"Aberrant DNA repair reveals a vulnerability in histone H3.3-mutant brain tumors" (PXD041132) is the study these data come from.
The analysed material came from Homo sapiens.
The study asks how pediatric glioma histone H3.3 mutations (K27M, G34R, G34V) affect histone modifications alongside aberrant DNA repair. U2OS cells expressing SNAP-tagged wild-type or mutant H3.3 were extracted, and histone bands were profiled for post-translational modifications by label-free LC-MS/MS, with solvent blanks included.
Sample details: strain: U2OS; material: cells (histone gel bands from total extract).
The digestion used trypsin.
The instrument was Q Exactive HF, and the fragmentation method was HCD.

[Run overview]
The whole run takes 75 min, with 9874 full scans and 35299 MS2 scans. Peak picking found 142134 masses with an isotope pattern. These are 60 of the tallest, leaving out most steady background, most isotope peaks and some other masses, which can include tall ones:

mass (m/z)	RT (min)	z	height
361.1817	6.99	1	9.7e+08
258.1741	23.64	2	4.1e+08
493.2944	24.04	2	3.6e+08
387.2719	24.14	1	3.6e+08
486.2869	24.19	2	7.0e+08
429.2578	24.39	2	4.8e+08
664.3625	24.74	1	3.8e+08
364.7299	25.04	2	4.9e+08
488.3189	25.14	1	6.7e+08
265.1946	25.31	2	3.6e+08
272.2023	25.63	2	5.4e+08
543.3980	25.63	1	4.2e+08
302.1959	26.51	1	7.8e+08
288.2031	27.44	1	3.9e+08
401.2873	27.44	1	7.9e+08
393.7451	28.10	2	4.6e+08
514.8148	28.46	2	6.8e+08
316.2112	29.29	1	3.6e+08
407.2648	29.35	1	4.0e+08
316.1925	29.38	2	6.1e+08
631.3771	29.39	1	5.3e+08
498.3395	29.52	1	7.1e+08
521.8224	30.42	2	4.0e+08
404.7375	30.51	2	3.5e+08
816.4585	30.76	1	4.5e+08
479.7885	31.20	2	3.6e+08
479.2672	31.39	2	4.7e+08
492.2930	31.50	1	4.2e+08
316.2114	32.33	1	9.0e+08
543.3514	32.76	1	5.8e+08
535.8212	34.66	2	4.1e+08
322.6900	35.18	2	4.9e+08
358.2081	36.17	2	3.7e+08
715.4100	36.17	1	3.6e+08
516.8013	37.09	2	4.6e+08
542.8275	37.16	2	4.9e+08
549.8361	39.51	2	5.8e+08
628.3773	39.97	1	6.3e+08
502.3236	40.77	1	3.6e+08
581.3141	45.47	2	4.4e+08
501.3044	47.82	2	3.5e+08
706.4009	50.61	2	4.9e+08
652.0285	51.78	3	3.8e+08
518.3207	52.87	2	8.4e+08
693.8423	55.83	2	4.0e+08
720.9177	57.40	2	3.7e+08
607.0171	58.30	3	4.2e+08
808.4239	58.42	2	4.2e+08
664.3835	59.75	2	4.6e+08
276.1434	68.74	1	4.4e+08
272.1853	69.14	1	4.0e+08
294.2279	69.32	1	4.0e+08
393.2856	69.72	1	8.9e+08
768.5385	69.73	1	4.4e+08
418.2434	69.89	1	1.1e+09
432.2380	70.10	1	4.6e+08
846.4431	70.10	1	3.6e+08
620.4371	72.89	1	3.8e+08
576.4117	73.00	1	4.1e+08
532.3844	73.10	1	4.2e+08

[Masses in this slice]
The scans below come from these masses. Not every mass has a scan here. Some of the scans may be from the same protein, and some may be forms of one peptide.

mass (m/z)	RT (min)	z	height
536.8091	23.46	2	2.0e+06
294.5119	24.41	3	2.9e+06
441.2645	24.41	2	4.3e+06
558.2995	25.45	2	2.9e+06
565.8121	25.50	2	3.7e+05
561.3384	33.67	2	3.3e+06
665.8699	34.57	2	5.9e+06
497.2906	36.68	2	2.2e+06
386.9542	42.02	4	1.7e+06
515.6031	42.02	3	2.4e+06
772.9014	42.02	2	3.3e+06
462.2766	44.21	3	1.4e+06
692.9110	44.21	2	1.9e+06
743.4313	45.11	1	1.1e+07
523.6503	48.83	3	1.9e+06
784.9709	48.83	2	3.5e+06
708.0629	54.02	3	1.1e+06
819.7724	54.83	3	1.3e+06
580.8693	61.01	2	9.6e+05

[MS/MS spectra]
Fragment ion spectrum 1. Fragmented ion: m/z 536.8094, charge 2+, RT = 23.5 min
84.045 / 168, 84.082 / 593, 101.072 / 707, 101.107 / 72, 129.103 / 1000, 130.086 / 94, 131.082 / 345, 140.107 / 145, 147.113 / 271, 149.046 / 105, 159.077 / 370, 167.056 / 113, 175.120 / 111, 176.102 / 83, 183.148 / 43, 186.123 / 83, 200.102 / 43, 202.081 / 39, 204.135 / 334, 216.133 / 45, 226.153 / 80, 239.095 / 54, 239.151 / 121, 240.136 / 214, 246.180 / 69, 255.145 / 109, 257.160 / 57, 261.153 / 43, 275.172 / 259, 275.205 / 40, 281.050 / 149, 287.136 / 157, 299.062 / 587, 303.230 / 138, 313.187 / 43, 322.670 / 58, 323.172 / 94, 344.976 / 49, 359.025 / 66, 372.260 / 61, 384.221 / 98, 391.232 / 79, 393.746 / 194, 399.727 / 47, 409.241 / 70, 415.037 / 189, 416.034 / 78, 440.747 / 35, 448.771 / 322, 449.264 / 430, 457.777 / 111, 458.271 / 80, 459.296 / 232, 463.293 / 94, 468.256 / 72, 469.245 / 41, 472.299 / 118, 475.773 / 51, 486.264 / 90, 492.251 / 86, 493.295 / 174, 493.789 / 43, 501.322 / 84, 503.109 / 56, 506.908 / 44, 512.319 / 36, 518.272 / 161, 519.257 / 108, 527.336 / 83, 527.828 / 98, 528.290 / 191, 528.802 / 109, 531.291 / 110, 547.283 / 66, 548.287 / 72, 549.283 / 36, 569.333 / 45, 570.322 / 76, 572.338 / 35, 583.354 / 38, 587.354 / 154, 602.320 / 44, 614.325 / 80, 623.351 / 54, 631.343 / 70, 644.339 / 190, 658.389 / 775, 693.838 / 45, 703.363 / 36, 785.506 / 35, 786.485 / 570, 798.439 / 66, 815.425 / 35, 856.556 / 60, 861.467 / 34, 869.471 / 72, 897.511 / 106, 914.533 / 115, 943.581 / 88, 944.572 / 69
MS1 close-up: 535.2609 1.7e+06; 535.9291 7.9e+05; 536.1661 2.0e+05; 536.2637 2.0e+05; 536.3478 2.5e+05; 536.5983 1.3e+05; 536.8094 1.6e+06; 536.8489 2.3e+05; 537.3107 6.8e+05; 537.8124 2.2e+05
Peaks accounted for:
y1 +K: 147.113
y2 +G: 204.135
y3 +A: 275.172
y4 +K(+56.03): 459.296
y5 +Q: 587.354
y6 +A: 658.389
y7 +K: 786.485
y7^2+: 393.746
y8 +Q: 914.533
y8^2+: 457.777
y9^2+ +A: 493.295
b2 +SA: 159.077
b3 +Q: 287.136
b5 +KA: 486.264
b6 +Q: 614.325
b7 +K(+56.03): 798.439
b7^2+: 399.727
y1-H2O: 129.103
y1-NH3: 130.086
y2-H2O: 186.123
y3-H2O: 257.160
y5-NH3: 570.322
y8-NH3: 897.511
y8-NH3^2+: 449.264
b5-H2O: 468.256
b5-NH3: 469.245
a2: 131.082
a5: 458.271
p-NH3^2+: 528.290
int K(+56.03)AG: 313.187
int KAQK(+56.03): 512.319
imm(Q-NH3): 84.045
imm(K-NH3): 84.082
imm(Q): 101.072
imm(K): 101.107
Candidates, best first: {"SAQKAQK(+56.03)AGK": "90%"}
Protein: Elongation factor 1-alpha 2 (EEF1A2, Q05639)

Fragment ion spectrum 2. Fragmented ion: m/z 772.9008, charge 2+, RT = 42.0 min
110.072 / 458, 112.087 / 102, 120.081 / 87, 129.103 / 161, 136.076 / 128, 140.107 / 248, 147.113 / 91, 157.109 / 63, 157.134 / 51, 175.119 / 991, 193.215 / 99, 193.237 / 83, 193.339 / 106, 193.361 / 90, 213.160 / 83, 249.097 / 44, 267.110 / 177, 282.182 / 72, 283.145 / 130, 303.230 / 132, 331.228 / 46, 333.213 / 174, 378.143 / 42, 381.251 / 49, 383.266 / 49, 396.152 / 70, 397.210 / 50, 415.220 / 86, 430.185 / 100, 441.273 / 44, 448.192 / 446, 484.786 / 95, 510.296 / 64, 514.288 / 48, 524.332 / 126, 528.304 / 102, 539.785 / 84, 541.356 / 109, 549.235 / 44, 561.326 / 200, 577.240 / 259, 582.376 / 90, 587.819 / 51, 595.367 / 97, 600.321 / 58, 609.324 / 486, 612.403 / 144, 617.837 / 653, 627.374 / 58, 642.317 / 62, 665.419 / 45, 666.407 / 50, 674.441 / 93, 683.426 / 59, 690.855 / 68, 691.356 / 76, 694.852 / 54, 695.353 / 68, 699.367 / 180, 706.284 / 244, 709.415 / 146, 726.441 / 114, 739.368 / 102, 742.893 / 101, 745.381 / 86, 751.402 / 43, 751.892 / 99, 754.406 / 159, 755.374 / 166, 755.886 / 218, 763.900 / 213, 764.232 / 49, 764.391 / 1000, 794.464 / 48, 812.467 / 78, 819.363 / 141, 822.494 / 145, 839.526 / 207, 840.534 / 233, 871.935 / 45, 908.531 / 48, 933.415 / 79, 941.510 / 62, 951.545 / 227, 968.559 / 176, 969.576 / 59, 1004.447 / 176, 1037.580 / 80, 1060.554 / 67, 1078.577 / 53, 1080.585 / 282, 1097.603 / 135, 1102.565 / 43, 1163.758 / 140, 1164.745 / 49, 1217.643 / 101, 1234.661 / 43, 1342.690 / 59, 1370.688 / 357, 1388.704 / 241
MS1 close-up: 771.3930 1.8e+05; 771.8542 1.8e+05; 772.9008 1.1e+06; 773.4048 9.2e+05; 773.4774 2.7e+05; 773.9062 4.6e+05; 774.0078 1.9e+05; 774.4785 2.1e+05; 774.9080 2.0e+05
Peaks accounted for:
y1 +R: 175.119
y4 +PIR: 541.356
y5 +A: 612.403
y6 +N: 726.441
y7 +L: 839.526
y8 +E: 968.559
y8^2+: 484.786
y9 +E: 1097.603
y10 +H: 1234.661
y10^2+: 617.837
y11^2+ +Y: 699.367
b3 +FYH: 448.192
b4 +E: 577.240
b5 +E: 706.284
b6 +L: 819.363
b7 +N: 933.415
b8 +A: 1004.447
b11 +PIR: 1370.688
y1-H2O: 157.109
y4-NH3: 524.332
y5-NH3: 595.367
y6-NH3: 709.415
y7-NH3: 822.494
y8-NH3: 951.545
y9-NH3: 1080.585
y10-NH3: 1217.643
y10-NH3^2+: 609.324
y11-NH3^2+: 690.855
b3-H2O: 430.185
a2: 283.145
a11: 1342.690
p-H2O^2+: 763.900
p-NH3^2+: 764.391
int HE-H2O: 249.097
int HE: 267.110
int API: 282.182
int HEE-H2O: 378.143
int HEE: 396.152
imm(H): 110.072
imm(R-NH3): 112.087
imm(F): 120.081
imm(Y): 136.076
y11-NH3^2+ isotope: 691.356
Candidates, best first: {"FYHEELNAPIRR": "99%"}
Protein: Splicing factor C9orf78 (C9orf78, Q9NZ63)

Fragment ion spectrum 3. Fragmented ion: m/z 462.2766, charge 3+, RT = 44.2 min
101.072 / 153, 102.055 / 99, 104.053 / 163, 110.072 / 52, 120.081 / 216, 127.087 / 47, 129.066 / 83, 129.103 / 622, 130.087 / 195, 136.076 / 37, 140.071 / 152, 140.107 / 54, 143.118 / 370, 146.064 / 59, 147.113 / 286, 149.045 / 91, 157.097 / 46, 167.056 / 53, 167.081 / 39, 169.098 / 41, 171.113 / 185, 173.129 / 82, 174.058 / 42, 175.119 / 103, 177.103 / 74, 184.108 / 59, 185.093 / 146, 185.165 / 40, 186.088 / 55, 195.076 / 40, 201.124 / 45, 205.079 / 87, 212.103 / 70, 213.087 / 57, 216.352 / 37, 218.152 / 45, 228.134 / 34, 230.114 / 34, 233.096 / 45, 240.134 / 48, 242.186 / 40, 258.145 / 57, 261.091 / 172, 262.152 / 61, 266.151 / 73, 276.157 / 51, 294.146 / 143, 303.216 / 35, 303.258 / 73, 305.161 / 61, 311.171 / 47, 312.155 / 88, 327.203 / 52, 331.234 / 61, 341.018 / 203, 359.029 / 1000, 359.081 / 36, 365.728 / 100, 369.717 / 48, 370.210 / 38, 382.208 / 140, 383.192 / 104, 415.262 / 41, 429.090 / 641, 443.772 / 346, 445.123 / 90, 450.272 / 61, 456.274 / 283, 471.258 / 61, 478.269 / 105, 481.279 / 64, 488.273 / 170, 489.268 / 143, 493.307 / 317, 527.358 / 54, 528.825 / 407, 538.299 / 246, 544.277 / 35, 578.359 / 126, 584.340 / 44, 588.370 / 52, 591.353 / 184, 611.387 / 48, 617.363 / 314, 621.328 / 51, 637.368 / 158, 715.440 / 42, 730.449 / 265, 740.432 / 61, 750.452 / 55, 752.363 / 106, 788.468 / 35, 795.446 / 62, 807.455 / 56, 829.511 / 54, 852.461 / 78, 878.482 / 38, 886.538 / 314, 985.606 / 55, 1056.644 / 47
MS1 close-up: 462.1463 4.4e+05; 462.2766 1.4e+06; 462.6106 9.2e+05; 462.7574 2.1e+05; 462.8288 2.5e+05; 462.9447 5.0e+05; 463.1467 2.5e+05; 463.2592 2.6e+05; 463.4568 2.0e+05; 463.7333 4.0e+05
Peaks accounted for:
y1 +K: 147.113
y2 +E: 276.157
y4 +NV: 489.268
y5 +K: 617.363
y6 +I: 730.449
y6^2+: 365.728
y7 +V: 829.511
y7^2+: 415.262
y8 +G: 886.538
y8^2+: 443.772
y9 +V: 985.606
y9^2+: 493.307
y10 +A: 1056.644
y10^2+: 528.825
y11^2+ +V: 578.359
b2 +QT: 230.114
y1-H2O: 129.103
y1-NH3: 130.087
y2-H2O: 258.145
y4-H2O: 471.258
b2-H2O: 212.103
b2-NH3: 213.087
b3-H2O: 311.171
b3-NH3: 312.155
b4-H2O: 382.208
b4-NH3: 383.192
b5-H2O: 481.279
b6-H2O: 538.299
b7-H2O: 637.368
b8-H2O: 750.452
a1: 101.072
p-H2O^3+: 456.274
int AVG: 228.134
int VAVG: 327.203
imm(E): 102.055
Candidates, best first: {"QTVAVGVIKNVEK": "99%"}
Protein: Elongation factor 1-alpha 2 (EEF1A2, Q05639)

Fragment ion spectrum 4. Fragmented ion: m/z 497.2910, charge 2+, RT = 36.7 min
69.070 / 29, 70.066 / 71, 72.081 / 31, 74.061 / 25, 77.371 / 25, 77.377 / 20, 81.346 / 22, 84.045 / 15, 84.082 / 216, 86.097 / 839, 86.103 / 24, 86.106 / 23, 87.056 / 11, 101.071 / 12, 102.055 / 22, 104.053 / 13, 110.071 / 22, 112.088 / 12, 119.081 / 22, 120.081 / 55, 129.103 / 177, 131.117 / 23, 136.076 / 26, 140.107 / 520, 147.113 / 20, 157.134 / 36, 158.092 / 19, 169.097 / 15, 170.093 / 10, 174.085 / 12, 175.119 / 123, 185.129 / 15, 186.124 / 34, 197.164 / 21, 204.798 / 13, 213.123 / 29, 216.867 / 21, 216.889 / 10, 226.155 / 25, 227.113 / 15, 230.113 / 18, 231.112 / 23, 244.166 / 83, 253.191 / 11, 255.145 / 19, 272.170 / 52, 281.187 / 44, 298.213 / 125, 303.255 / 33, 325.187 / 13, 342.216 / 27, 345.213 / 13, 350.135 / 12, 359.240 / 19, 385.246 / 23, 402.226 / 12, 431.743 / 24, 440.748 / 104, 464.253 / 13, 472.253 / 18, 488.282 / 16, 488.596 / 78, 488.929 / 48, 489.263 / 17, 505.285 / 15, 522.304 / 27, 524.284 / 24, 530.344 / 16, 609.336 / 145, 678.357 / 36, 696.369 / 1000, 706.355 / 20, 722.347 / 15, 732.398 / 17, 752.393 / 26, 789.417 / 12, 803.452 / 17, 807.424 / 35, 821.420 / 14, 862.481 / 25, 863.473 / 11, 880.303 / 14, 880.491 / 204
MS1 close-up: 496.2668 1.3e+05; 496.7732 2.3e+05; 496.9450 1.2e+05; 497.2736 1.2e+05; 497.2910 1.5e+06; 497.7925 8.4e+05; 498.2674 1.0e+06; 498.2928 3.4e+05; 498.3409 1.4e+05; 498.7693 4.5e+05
Peaks accounted for:
y1 +R: 175.119
y2 +K(+56.03): 359.240
y3 +Y: 522.304
y4 +S: 609.336
y5 +S: 696.369
y6 +K(+56.03): 880.491
y6^2+: 440.748
b2 +IK(+56.03): 298.213
b3 +S: 385.246
y1-NH3: 158.092
y2-NH3: 342.216
y5-H2O: 678.357
y6-H2O: 862.481
y6-H2O^2+: 431.743
b2-NH3: 281.187
p-H2O^2+: 488.282
imm(L/I): 86.097
imm(R-NH3): 112.088
imm(Y): 136.076
Candidates, best first: {"IK(+56.03)SSYK(+56.03)R": "90%"}
Protein: Non-selective voltage-gated ion channel VDAC2 (VDAC2, P45880)

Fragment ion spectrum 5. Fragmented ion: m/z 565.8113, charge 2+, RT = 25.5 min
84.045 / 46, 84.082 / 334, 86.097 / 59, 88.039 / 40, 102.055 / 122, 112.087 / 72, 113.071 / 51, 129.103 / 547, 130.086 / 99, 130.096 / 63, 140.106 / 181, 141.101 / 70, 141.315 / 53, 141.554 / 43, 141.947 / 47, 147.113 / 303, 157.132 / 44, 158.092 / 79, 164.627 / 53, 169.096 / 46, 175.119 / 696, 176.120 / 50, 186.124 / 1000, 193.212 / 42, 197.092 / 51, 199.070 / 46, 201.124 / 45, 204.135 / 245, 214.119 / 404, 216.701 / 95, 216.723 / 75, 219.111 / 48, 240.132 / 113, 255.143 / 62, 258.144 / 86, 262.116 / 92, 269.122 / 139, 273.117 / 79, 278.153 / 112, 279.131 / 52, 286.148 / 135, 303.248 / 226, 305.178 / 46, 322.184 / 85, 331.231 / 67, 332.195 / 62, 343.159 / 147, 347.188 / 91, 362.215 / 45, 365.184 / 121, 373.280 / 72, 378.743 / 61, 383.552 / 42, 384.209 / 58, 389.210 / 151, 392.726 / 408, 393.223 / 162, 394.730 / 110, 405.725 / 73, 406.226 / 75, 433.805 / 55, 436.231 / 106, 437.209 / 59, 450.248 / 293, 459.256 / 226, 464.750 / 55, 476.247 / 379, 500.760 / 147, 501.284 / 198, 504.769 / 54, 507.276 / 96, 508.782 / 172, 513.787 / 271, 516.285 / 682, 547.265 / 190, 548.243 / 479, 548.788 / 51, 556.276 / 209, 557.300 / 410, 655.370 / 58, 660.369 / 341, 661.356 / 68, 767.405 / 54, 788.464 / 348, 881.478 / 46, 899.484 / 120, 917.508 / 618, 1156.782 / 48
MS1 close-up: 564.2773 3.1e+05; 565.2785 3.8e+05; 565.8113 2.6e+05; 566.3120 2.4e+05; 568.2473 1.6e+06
Peaks accounted for:
y1 +K: 147.113
y2 +G: 204.135
y4 +GA: 332.195
y5 +G: 389.210
y6 +S: 476.247
y7 +K(+56.03): 660.369
y8 +K: 788.464
y8^2+: 394.730
y9 +E: 917.508
y9^2+: 459.256
y10^2+ +V: 508.782
b2 +NV: 214.119
b3 +E: 343.159
b5 +KK(+56.03): 655.370
y1-H2O: 129.103
y1-NH3: 130.086
y3-NH3: 258.144
y9-H2O: 899.484
y9-H2O^2+: 450.248
b2-NH3: 197.092
a2: 186.124
p-NH3^2+: 557.300
int SGGA: 273.117
imm(E-H2O): 84.045
imm(K-NH3): 84.082
imm(E): 102.055
Candidates, best first: {"NVEKK(+56.03)SGGAGK": "90%"}
Protein: Elongation factor 1-alpha 2 (EEF1A2, Q05639)

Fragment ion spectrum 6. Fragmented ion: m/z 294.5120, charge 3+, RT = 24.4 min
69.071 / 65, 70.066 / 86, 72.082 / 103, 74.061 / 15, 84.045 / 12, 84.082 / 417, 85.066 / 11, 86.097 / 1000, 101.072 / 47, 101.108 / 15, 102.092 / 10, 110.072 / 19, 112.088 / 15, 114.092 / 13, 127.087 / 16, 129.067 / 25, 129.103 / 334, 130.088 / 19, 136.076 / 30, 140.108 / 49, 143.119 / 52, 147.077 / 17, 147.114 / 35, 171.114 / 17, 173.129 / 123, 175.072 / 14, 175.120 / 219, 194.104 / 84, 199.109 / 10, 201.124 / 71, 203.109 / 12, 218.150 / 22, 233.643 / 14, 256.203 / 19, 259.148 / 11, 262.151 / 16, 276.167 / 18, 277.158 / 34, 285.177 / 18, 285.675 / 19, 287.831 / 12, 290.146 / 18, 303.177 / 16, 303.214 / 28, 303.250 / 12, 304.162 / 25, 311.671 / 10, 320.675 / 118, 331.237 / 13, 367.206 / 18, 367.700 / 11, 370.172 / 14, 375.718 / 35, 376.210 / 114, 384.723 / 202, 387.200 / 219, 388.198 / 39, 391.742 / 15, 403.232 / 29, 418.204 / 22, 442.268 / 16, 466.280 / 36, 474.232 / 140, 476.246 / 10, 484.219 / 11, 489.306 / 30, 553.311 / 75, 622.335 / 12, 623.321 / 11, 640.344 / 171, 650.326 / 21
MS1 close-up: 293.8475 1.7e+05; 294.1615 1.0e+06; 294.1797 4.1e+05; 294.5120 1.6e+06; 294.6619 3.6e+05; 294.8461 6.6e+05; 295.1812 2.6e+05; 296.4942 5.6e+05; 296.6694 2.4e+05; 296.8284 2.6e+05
Peaks accounted for:
y1 +R: 175.120
y2 +K: 303.214
y3 +Y: 466.280
y3^2+: 233.643
y4 +S: 553.311
y4^2+: 277.158
y5 +S: 640.344
y5^2+: 320.675
y6^2+ +K: 384.723
y5-H2O: 622.335
y5-NH3: 623.321
y5-H2O^2+: 311.671
y6-H2O^2+: 375.718
y6-NH3^2+: 376.210
int SS-CO: 147.077
int SS: 175.072
imm(K-NH3): 84.082
imm(L/I): 86.097
imm(K): 101.108
imm(R-NH3): 112.088
imm(Y): 136.076
Candidates, best first: {"IKSSYKR": "99%"}
Protein: Non-selective voltage-gated ion channel VDAC2 (VDAC2, P45880)

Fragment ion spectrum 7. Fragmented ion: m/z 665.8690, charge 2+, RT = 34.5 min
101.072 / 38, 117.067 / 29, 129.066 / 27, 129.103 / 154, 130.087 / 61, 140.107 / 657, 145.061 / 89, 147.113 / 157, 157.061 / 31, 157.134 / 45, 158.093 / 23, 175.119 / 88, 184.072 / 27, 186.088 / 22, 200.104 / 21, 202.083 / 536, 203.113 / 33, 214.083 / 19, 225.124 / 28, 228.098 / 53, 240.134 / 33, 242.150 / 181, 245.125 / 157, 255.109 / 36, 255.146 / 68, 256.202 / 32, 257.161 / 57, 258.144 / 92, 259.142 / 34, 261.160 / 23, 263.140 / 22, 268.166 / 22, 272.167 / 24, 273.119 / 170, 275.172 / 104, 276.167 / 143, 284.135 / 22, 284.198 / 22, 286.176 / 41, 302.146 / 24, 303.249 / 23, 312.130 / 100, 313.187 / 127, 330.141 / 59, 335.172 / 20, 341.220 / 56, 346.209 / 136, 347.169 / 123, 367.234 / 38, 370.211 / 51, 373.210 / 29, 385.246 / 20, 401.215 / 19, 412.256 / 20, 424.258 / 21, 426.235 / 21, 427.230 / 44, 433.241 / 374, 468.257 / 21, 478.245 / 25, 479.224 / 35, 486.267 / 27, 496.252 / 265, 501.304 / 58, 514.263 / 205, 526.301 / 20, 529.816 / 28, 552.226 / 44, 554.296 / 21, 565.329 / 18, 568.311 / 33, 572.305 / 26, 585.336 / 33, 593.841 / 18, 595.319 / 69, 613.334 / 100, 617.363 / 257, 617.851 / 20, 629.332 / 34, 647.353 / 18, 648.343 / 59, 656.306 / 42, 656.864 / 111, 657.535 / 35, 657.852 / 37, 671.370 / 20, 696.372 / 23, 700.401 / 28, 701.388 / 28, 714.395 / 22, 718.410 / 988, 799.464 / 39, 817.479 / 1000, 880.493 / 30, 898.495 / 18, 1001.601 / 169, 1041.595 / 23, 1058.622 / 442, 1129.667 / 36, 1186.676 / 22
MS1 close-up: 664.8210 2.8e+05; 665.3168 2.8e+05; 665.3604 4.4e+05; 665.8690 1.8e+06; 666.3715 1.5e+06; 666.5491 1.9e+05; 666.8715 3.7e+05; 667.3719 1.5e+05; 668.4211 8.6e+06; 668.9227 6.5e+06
Peaks accounted for:
y1 +K: 147.113
y2 +Q: 275.172
y3 +A: 346.209
y4 +S: 433.241
y5 +K(+56.03): 617.363
y6 +T: 718.410
y7 +V: 817.479
y8 +K(+56.03): 1001.601
y8^2+: 501.304
y9 +G: 1058.622
y9^2+: 529.816
y10 +A: 1129.667
y10^2+: 565.329
y11 +G: 1186.676
y11^2+: 593.841
b2 +SG: 145.061
b3 +G: 202.083
b4 +A: 273.119
b5 +G: 330.141
b6 +K(+56.03): 514.263
b7 +V: 613.334
b9 +TK(+56.03): 898.495
y1-H2O: 129.103
y1-NH3: 130.087
y2-H2O: 257.161
y2-NH3: 258.144
y6-H2O: 700.401
y6-NH3: 701.388
y7-H2O: 799.464
y9-NH3: 1041.595
y11-NH3^2+: 585.336
b3-H2O: 184.072
b4-H2O: 255.109
b5-H2O: 312.130
b6-H2O: 496.252
b7-H2O: 595.319
b8-H2O: 696.372
b9-H2O: 880.493
a2: 117.067
a4: 245.125
a5: 302.146
a6: 486.267
p-H2O^2+: 656.864
int GA: 129.066
int GGA: 186.088
int AQ: 200.104
int GK(+56.03): 242.150
int K(+56.03)V-CO: 256.202
int TK(+56.03)-H2O: 268.166
int K(+56.03)V: 284.198
int TK(+56.03): 286.176
int AGK(+56.03): 313.187
int GK(+56.03)V: 341.220
int K(+56.03)VT-H2O: 367.234
int GAGK(+56.03): 370.211
int TK(+56.03)S: 373.210
int K(+56.03)VT: 385.246
int AGK(+56.03)V: 412.256
imm(Q): 101.072
Candidates, best first: {"SGGAGK(+56.03)VTK(+56.03)SAQK": "90%"}
Protein: Elongation factor 1-alpha 2 (EEF1A2, Q05639)

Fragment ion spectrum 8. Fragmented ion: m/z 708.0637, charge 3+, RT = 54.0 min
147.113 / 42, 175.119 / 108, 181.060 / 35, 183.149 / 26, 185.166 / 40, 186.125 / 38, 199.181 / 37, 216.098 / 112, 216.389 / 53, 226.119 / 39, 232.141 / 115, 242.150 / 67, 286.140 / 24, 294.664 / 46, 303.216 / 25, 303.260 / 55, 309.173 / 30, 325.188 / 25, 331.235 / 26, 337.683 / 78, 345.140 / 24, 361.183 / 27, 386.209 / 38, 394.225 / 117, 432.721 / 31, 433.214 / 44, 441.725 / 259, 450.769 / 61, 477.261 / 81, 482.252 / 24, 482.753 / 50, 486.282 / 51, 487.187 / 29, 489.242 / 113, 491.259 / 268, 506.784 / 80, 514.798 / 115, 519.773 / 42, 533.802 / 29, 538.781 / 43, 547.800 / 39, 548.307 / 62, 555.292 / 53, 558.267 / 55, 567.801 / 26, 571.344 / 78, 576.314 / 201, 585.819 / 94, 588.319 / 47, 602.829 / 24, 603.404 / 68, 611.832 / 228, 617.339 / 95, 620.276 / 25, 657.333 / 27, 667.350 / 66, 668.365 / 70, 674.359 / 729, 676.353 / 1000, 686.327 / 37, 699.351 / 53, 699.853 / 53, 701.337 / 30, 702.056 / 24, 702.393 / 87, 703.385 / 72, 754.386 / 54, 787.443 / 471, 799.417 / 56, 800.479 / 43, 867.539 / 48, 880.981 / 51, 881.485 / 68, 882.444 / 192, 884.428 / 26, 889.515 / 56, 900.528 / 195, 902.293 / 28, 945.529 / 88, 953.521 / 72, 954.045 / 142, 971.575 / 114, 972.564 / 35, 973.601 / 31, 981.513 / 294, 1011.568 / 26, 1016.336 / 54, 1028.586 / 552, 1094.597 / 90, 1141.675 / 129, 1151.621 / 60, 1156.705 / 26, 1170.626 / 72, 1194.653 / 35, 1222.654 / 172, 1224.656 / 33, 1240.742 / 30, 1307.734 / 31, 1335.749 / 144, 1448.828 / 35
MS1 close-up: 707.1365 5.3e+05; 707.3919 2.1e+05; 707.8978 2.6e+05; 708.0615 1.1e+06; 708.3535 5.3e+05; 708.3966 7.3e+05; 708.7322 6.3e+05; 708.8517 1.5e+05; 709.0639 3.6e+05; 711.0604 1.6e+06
Peaks accounted for:
y1 +R: 175.119
y2 +G: 232.141
y3 +E: 361.183
y4 +Q: 489.242
y5 +K: 617.339
y5^2+: 309.173
y6 +G: 674.359
y6^2+: 337.683
y7 +I: 787.443
y7^2+: 394.225
y8 +L: 900.528
y8^2+: 450.769
y9^2+ +A: 486.282
y10 +G: 1028.586
y10^2+: 514.798
y11 +I: 1141.675
y11^2+: 571.344
y12 +V: 1240.742
y18^2+: 954.045
b2 +SQ: 216.098
b3 +E: 345.140
b5 +GR: 558.267
b7 +PV: 754.386
b8 +Q: 882.444
b8^2+: 441.725
b9 +V: 981.513
b9^2+: 491.259
b10 +I: 1094.597
b10^2+: 547.800
b11 +G: 1151.621
b11^2+: 576.314
b12 +A: 1222.654
b12^2+: 611.832
b13 +L: 1335.749
b14 +I: 1448.828
y6-NH3: 657.333
y10-NH3: 1011.568
y18-NH3^2+: 945.529
b8-H2O^2+: 432.721
b8-NH3^2+: 433.214
b9-H2O^2+: 482.252
b11-NH3^2+: 567.801
b12-H2O^2+: 602.829
a9: 953.521
a12: 1194.653
p-H2O^3+: 702.056
p-NH3^3+: 702.393
int GK: 186.125
int IGA: 242.150
int PVQ: 325.188
Candidates, best first: {"SQEGRPVQVIGALIGKQEGR": "99%"}
Protein: COP9 signalosome complex subunit 6 (COPS6, Q7L5N1)

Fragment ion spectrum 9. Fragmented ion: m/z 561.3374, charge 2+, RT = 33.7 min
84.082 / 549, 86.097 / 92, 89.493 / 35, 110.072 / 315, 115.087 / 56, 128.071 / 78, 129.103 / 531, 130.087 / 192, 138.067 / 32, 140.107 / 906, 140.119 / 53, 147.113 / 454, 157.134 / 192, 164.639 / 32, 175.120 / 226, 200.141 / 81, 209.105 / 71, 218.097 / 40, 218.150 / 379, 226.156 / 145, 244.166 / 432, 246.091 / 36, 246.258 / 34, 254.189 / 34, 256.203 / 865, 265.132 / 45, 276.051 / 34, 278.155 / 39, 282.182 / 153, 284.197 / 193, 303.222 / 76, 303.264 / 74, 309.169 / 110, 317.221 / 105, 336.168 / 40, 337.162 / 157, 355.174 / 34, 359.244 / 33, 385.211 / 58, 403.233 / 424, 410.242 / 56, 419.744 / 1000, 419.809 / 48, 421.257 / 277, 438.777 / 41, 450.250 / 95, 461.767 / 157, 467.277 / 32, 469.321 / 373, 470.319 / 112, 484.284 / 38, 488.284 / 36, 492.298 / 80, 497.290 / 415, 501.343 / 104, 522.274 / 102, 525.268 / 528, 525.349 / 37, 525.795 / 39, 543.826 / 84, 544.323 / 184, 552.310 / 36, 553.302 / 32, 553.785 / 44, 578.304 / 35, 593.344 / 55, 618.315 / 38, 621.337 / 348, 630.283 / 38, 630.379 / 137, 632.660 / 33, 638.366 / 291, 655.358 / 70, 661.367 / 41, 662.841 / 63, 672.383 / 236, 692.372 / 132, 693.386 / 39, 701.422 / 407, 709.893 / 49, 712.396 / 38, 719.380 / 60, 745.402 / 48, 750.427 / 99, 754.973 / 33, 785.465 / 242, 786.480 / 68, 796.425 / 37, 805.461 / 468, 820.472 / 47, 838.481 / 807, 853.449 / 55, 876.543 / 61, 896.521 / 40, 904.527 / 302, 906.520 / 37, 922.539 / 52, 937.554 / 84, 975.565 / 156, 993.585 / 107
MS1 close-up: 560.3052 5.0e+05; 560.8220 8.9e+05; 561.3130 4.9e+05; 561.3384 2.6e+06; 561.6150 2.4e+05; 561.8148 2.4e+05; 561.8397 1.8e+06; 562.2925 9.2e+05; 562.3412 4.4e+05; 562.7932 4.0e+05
Peaks accounted for:
y1 +K: 147.113
y2 +A: 218.150
y3 +V: 317.221
y4 +K(+56.03): 501.343
y5 +E: 630.379
y6 +A: 701.422
y7 +H: 838.481
y7^2+: 419.744
y8 +V: 937.554
b2 +K(+56.03)V: 284.197
b3 +H: 421.257
b4 +A: 492.298
b5 +E: 621.337
b6 +K(+56.03): 805.461
b6^2+: 403.233
b7 +V: 904.527
b8 +A: 975.565
b8^2+: 488.284
y1-H2O: 129.103
y1-NH3: 130.087
y2-H2O: 200.141
y7-H2O: 820.472
a1: 157.134
a2: 256.203
a5: 593.344
int HA: 209.105
int AEK(+56.03): 385.211
imm(K-NH3): 84.082
imm(H): 110.072
Candidates, best first: {"K(+56.03)VHAEK(+56.03)VAK": "80%"}
Protein: Alpha- and gamma-adaptin-binding protein p34 (AAGAB, Q6PD74), if the peptide is right

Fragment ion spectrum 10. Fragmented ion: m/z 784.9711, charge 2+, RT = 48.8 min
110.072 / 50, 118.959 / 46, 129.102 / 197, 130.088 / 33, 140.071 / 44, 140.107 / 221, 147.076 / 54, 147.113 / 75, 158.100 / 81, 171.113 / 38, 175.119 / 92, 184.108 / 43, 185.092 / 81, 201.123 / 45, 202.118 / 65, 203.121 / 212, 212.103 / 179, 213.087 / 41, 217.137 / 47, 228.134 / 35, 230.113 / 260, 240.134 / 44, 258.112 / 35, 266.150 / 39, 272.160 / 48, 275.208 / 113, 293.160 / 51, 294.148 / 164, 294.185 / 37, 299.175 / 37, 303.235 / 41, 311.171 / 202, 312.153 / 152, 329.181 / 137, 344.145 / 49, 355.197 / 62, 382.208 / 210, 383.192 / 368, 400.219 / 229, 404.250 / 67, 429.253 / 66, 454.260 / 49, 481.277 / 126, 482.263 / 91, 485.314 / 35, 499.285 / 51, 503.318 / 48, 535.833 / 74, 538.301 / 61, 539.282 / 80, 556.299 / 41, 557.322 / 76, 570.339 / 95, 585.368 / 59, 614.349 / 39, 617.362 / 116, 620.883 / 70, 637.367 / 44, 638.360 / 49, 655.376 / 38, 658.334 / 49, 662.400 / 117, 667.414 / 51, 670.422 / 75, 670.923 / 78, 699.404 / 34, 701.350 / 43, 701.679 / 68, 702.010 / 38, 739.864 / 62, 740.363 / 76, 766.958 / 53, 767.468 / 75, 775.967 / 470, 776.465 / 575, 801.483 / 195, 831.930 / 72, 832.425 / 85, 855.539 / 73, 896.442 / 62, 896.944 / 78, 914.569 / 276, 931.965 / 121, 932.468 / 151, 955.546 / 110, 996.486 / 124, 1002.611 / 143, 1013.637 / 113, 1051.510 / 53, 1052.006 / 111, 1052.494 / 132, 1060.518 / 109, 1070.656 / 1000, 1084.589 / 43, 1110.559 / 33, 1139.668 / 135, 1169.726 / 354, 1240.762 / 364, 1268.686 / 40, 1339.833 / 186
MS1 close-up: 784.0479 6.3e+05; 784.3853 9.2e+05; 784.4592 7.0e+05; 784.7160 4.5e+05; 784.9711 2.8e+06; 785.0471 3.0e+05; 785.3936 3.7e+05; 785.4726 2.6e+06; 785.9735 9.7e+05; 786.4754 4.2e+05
Compared with scan 3, this peptide measures about 184.12 Da heavier. Shared peaks include that scan's b2 and y1. Moved by the same mass, divided by the ion's charge: that scan's y5 to 801.483 (y6 here), y6 to 914.569 (y7 here), y7 to 1013.637 (y8 here), y8 to 1070.656 (y9 here), y8^2+ to 535.833 (y9^2+ here).
Peaks accounted for:
y1 +K: 147.113
y2 +K: 275.208
y3 +E: 404.250
y4 +V: 503.318
y5 +N: 617.362
y6 +K(+56.03): 801.483
y7 +I: 914.569
y8 +V: 1013.637
y9 +G: 1070.656
y9^2+: 535.833
y10 +V: 1169.726
y10^2+: 585.368
y11 +A: 1240.762
y11^2+: 620.883
y12 +V: 1339.833
y12^2+: 670.422
b2 +QT: 230.113
b3 +V: 329.181
b4 +A: 400.219
b5 +V: 499.285
b7 +GV: 655.376
y1-H2O: 129.102
y1-NH3: 130.088
b2-H2O: 212.103
b2-NH3: 213.087
b3-H2O: 311.171
b3-NH3: 312.153
b4-H2O: 382.208
b4-NH3: 383.192
b5-H2O: 481.277
b5-NH3: 482.263
b6-H2O: 538.301
b6-NH3: 539.282
b7-H2O: 637.367
a2: 202.118
p-H2O^2+: 775.967
p-NH3^2+: 776.465
int VA: 171.113
int TV: 201.123
int AVG: 228.134
int TVA: 272.160
y12^2+ isotope: 670.923
Candidates, best first: {"QTVAVGVIK(+56.03)NVEKK": "90%"}
Protein: Elongation factor 1-alpha 2 (EEF1A2, Q05639)

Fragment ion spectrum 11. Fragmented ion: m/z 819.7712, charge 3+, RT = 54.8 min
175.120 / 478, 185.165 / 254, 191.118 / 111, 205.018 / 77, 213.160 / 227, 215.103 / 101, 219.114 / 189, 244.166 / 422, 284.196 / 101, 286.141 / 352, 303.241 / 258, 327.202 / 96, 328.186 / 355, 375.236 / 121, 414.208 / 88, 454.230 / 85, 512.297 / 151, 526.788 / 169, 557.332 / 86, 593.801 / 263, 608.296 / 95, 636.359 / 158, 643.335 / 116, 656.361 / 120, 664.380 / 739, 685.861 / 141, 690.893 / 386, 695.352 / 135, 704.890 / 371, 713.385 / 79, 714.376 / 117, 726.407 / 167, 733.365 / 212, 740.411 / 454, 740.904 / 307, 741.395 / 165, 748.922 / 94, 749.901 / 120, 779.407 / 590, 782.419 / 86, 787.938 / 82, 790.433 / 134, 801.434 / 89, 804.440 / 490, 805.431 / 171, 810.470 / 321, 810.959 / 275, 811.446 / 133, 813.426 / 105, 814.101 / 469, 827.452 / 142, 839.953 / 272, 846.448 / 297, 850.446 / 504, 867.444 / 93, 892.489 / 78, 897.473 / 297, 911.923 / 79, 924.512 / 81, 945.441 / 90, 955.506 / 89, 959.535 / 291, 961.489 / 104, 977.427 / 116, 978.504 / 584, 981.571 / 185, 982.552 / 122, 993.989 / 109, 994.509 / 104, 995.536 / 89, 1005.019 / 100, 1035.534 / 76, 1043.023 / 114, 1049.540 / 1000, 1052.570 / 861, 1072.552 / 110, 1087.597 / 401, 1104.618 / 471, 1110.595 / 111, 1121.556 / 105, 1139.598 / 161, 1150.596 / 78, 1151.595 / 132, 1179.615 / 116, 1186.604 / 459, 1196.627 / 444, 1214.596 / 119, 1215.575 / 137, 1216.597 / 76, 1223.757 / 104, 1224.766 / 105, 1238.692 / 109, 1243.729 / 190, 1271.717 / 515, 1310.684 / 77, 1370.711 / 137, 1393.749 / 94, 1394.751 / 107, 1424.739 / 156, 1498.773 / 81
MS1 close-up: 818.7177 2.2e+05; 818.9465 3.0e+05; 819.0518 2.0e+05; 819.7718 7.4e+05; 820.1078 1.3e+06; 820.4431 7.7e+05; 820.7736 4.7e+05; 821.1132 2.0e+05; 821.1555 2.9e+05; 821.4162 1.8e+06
Peaks accounted for:
y1 +R: 175.120
y6: 664.380
y12: 1370.711
y12^2+: 685.861
y13 +Q: 1498.773
y13^2+: 749.901
y19^3+: 713.385
b6: 733.365
b7 +I: 846.448
b8 +I: 959.535
b9 +Q: 1087.597
b12^2+ +K(+57.02)HA: 740.904
b15^2+ +QAN: 897.473
b18^2+ +GFS: 1043.023
y13-NH3^2+: 741.395
p-NH3^3+: 814.101
Candidates, best first: {"YRELGNIIQK(+57.02)HAQANGFSVVR": "35%"}
Protein: Methionine aminopeptidase 1 (METAP1, P53582), if the peptide is right

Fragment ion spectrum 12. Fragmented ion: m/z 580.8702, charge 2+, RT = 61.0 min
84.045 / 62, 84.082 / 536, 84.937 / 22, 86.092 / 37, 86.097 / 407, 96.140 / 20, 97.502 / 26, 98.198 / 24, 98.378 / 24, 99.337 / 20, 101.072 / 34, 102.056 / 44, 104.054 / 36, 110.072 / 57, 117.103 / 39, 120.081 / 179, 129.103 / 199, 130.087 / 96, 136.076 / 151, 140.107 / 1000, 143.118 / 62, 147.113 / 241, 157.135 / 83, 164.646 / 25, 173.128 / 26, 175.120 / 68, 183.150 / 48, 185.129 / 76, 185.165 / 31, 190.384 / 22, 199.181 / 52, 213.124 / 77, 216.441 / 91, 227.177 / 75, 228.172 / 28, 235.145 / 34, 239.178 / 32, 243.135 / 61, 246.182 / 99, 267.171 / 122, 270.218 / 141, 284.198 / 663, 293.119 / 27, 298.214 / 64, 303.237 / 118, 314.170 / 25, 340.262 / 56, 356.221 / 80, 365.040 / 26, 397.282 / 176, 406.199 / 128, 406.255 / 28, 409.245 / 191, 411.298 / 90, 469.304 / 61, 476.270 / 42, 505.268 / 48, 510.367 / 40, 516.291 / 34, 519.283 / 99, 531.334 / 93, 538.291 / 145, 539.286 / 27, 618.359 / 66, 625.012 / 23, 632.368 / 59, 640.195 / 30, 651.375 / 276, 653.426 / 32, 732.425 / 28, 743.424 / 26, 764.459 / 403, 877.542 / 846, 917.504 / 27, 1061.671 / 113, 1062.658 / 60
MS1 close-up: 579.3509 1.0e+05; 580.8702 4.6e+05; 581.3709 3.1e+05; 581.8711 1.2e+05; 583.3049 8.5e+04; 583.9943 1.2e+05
Peaks accounted for:
y1 +K: 147.113
y2 +V: 246.182
y3 +Y: 409.245
y4 +E: 538.291
y5 +L: 651.375
y6 +I: 764.459
y7 +L: 877.542
y8 +K(+56.03): 1061.671
y8^2+: 531.334
b2 +VK(+56.03): 284.198
b3 +L: 397.282
b4 +I: 510.367
y1-H2O: 129.103
y1-NH3: 130.087
y2-H2O: 228.172
b2-NH3: 267.171
int LI-CO: 199.181
int LI: 227.177
int LE: 243.135
int K(+56.03)L-CO: 270.218
int K(+56.03)L: 298.214
int LIL: 340.262
int ILE: 356.221
int LEY: 406.199
int K(+56.03)LI: 411.298
int LILE: 469.304
int LEYV: 505.268
int ILEY: 519.283
imm(E-H2O): 84.045
imm(K-NH3): 84.082
imm(L/I): 86.097
imm(E): 102.056
imm(Y): 136.076
Candidates, best first: {"VK(+56.03)LILEYVK": "90%"}
Protein: COP9 signalosome complex subunit 6 (COPS6, Q7L5N1)

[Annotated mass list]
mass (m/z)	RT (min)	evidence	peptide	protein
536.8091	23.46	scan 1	SAQKAQK(+56.03)AGK	EEF1A2
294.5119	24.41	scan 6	IKSSYKR	VDAC2
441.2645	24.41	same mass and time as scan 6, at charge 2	IKSSYKR	VDAC2
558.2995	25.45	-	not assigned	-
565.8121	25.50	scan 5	NVEKK(+56.03)SGGAGK	EEF1A2
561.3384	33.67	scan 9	K(+56.03)VHAEK(+56.03)VAK (uncertain)	AAGAB, if the peptide is right
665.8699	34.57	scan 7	SGGAGK(+56.03)VTK(+56.03)SAQK	EEF1A2
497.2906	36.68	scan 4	IK(+56.03)SSYK(+56.03)R	VDAC2
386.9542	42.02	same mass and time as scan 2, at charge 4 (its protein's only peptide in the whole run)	FYHEELNAPIRR	C9orf78 (rests on one peptide)
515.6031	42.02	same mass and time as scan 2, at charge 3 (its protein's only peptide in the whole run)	FYHEELNAPIRR	C9orf78 (rests on one peptide)
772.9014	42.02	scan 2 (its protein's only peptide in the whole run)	FYHEELNAPIRR	C9orf78 (rests on one peptide)
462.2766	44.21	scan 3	QTVAVGVIKNVEK	EEF1A2
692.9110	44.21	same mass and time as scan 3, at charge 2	QTVAVGVIKNVEK	EEF1A2
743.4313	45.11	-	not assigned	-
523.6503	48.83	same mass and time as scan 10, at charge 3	QTVAVGVIK(+56.03)NVEKK	EEF1A2
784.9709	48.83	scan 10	QTVAVGVIK(+56.03)NVEKK	EEF1A2
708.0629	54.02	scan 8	SQEGRPVQVIGALIGKQEGR	COPS6
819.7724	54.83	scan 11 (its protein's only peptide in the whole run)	YRELGNIIQK(+57.02)HAQANGFSVVR (only a guess)	METAP1, if the peptide is right (rests on one peptide)
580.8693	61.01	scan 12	VK(+56.03)LILEYVK	COPS6

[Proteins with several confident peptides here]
- Scans 1, 3, 5, 7 and 10: 5 peptides of Elongation factor 1-alpha 2 (EEF1A2, Q05639). These scans cover residues 431-463 of its 463 residues.
- Scans 8 and 12: 2 peptides of COP9 signalosome complex subunit 6 (COPS6, Q7L5N1). These scans cover residues 60-79 and 235-243 of its 327 residues.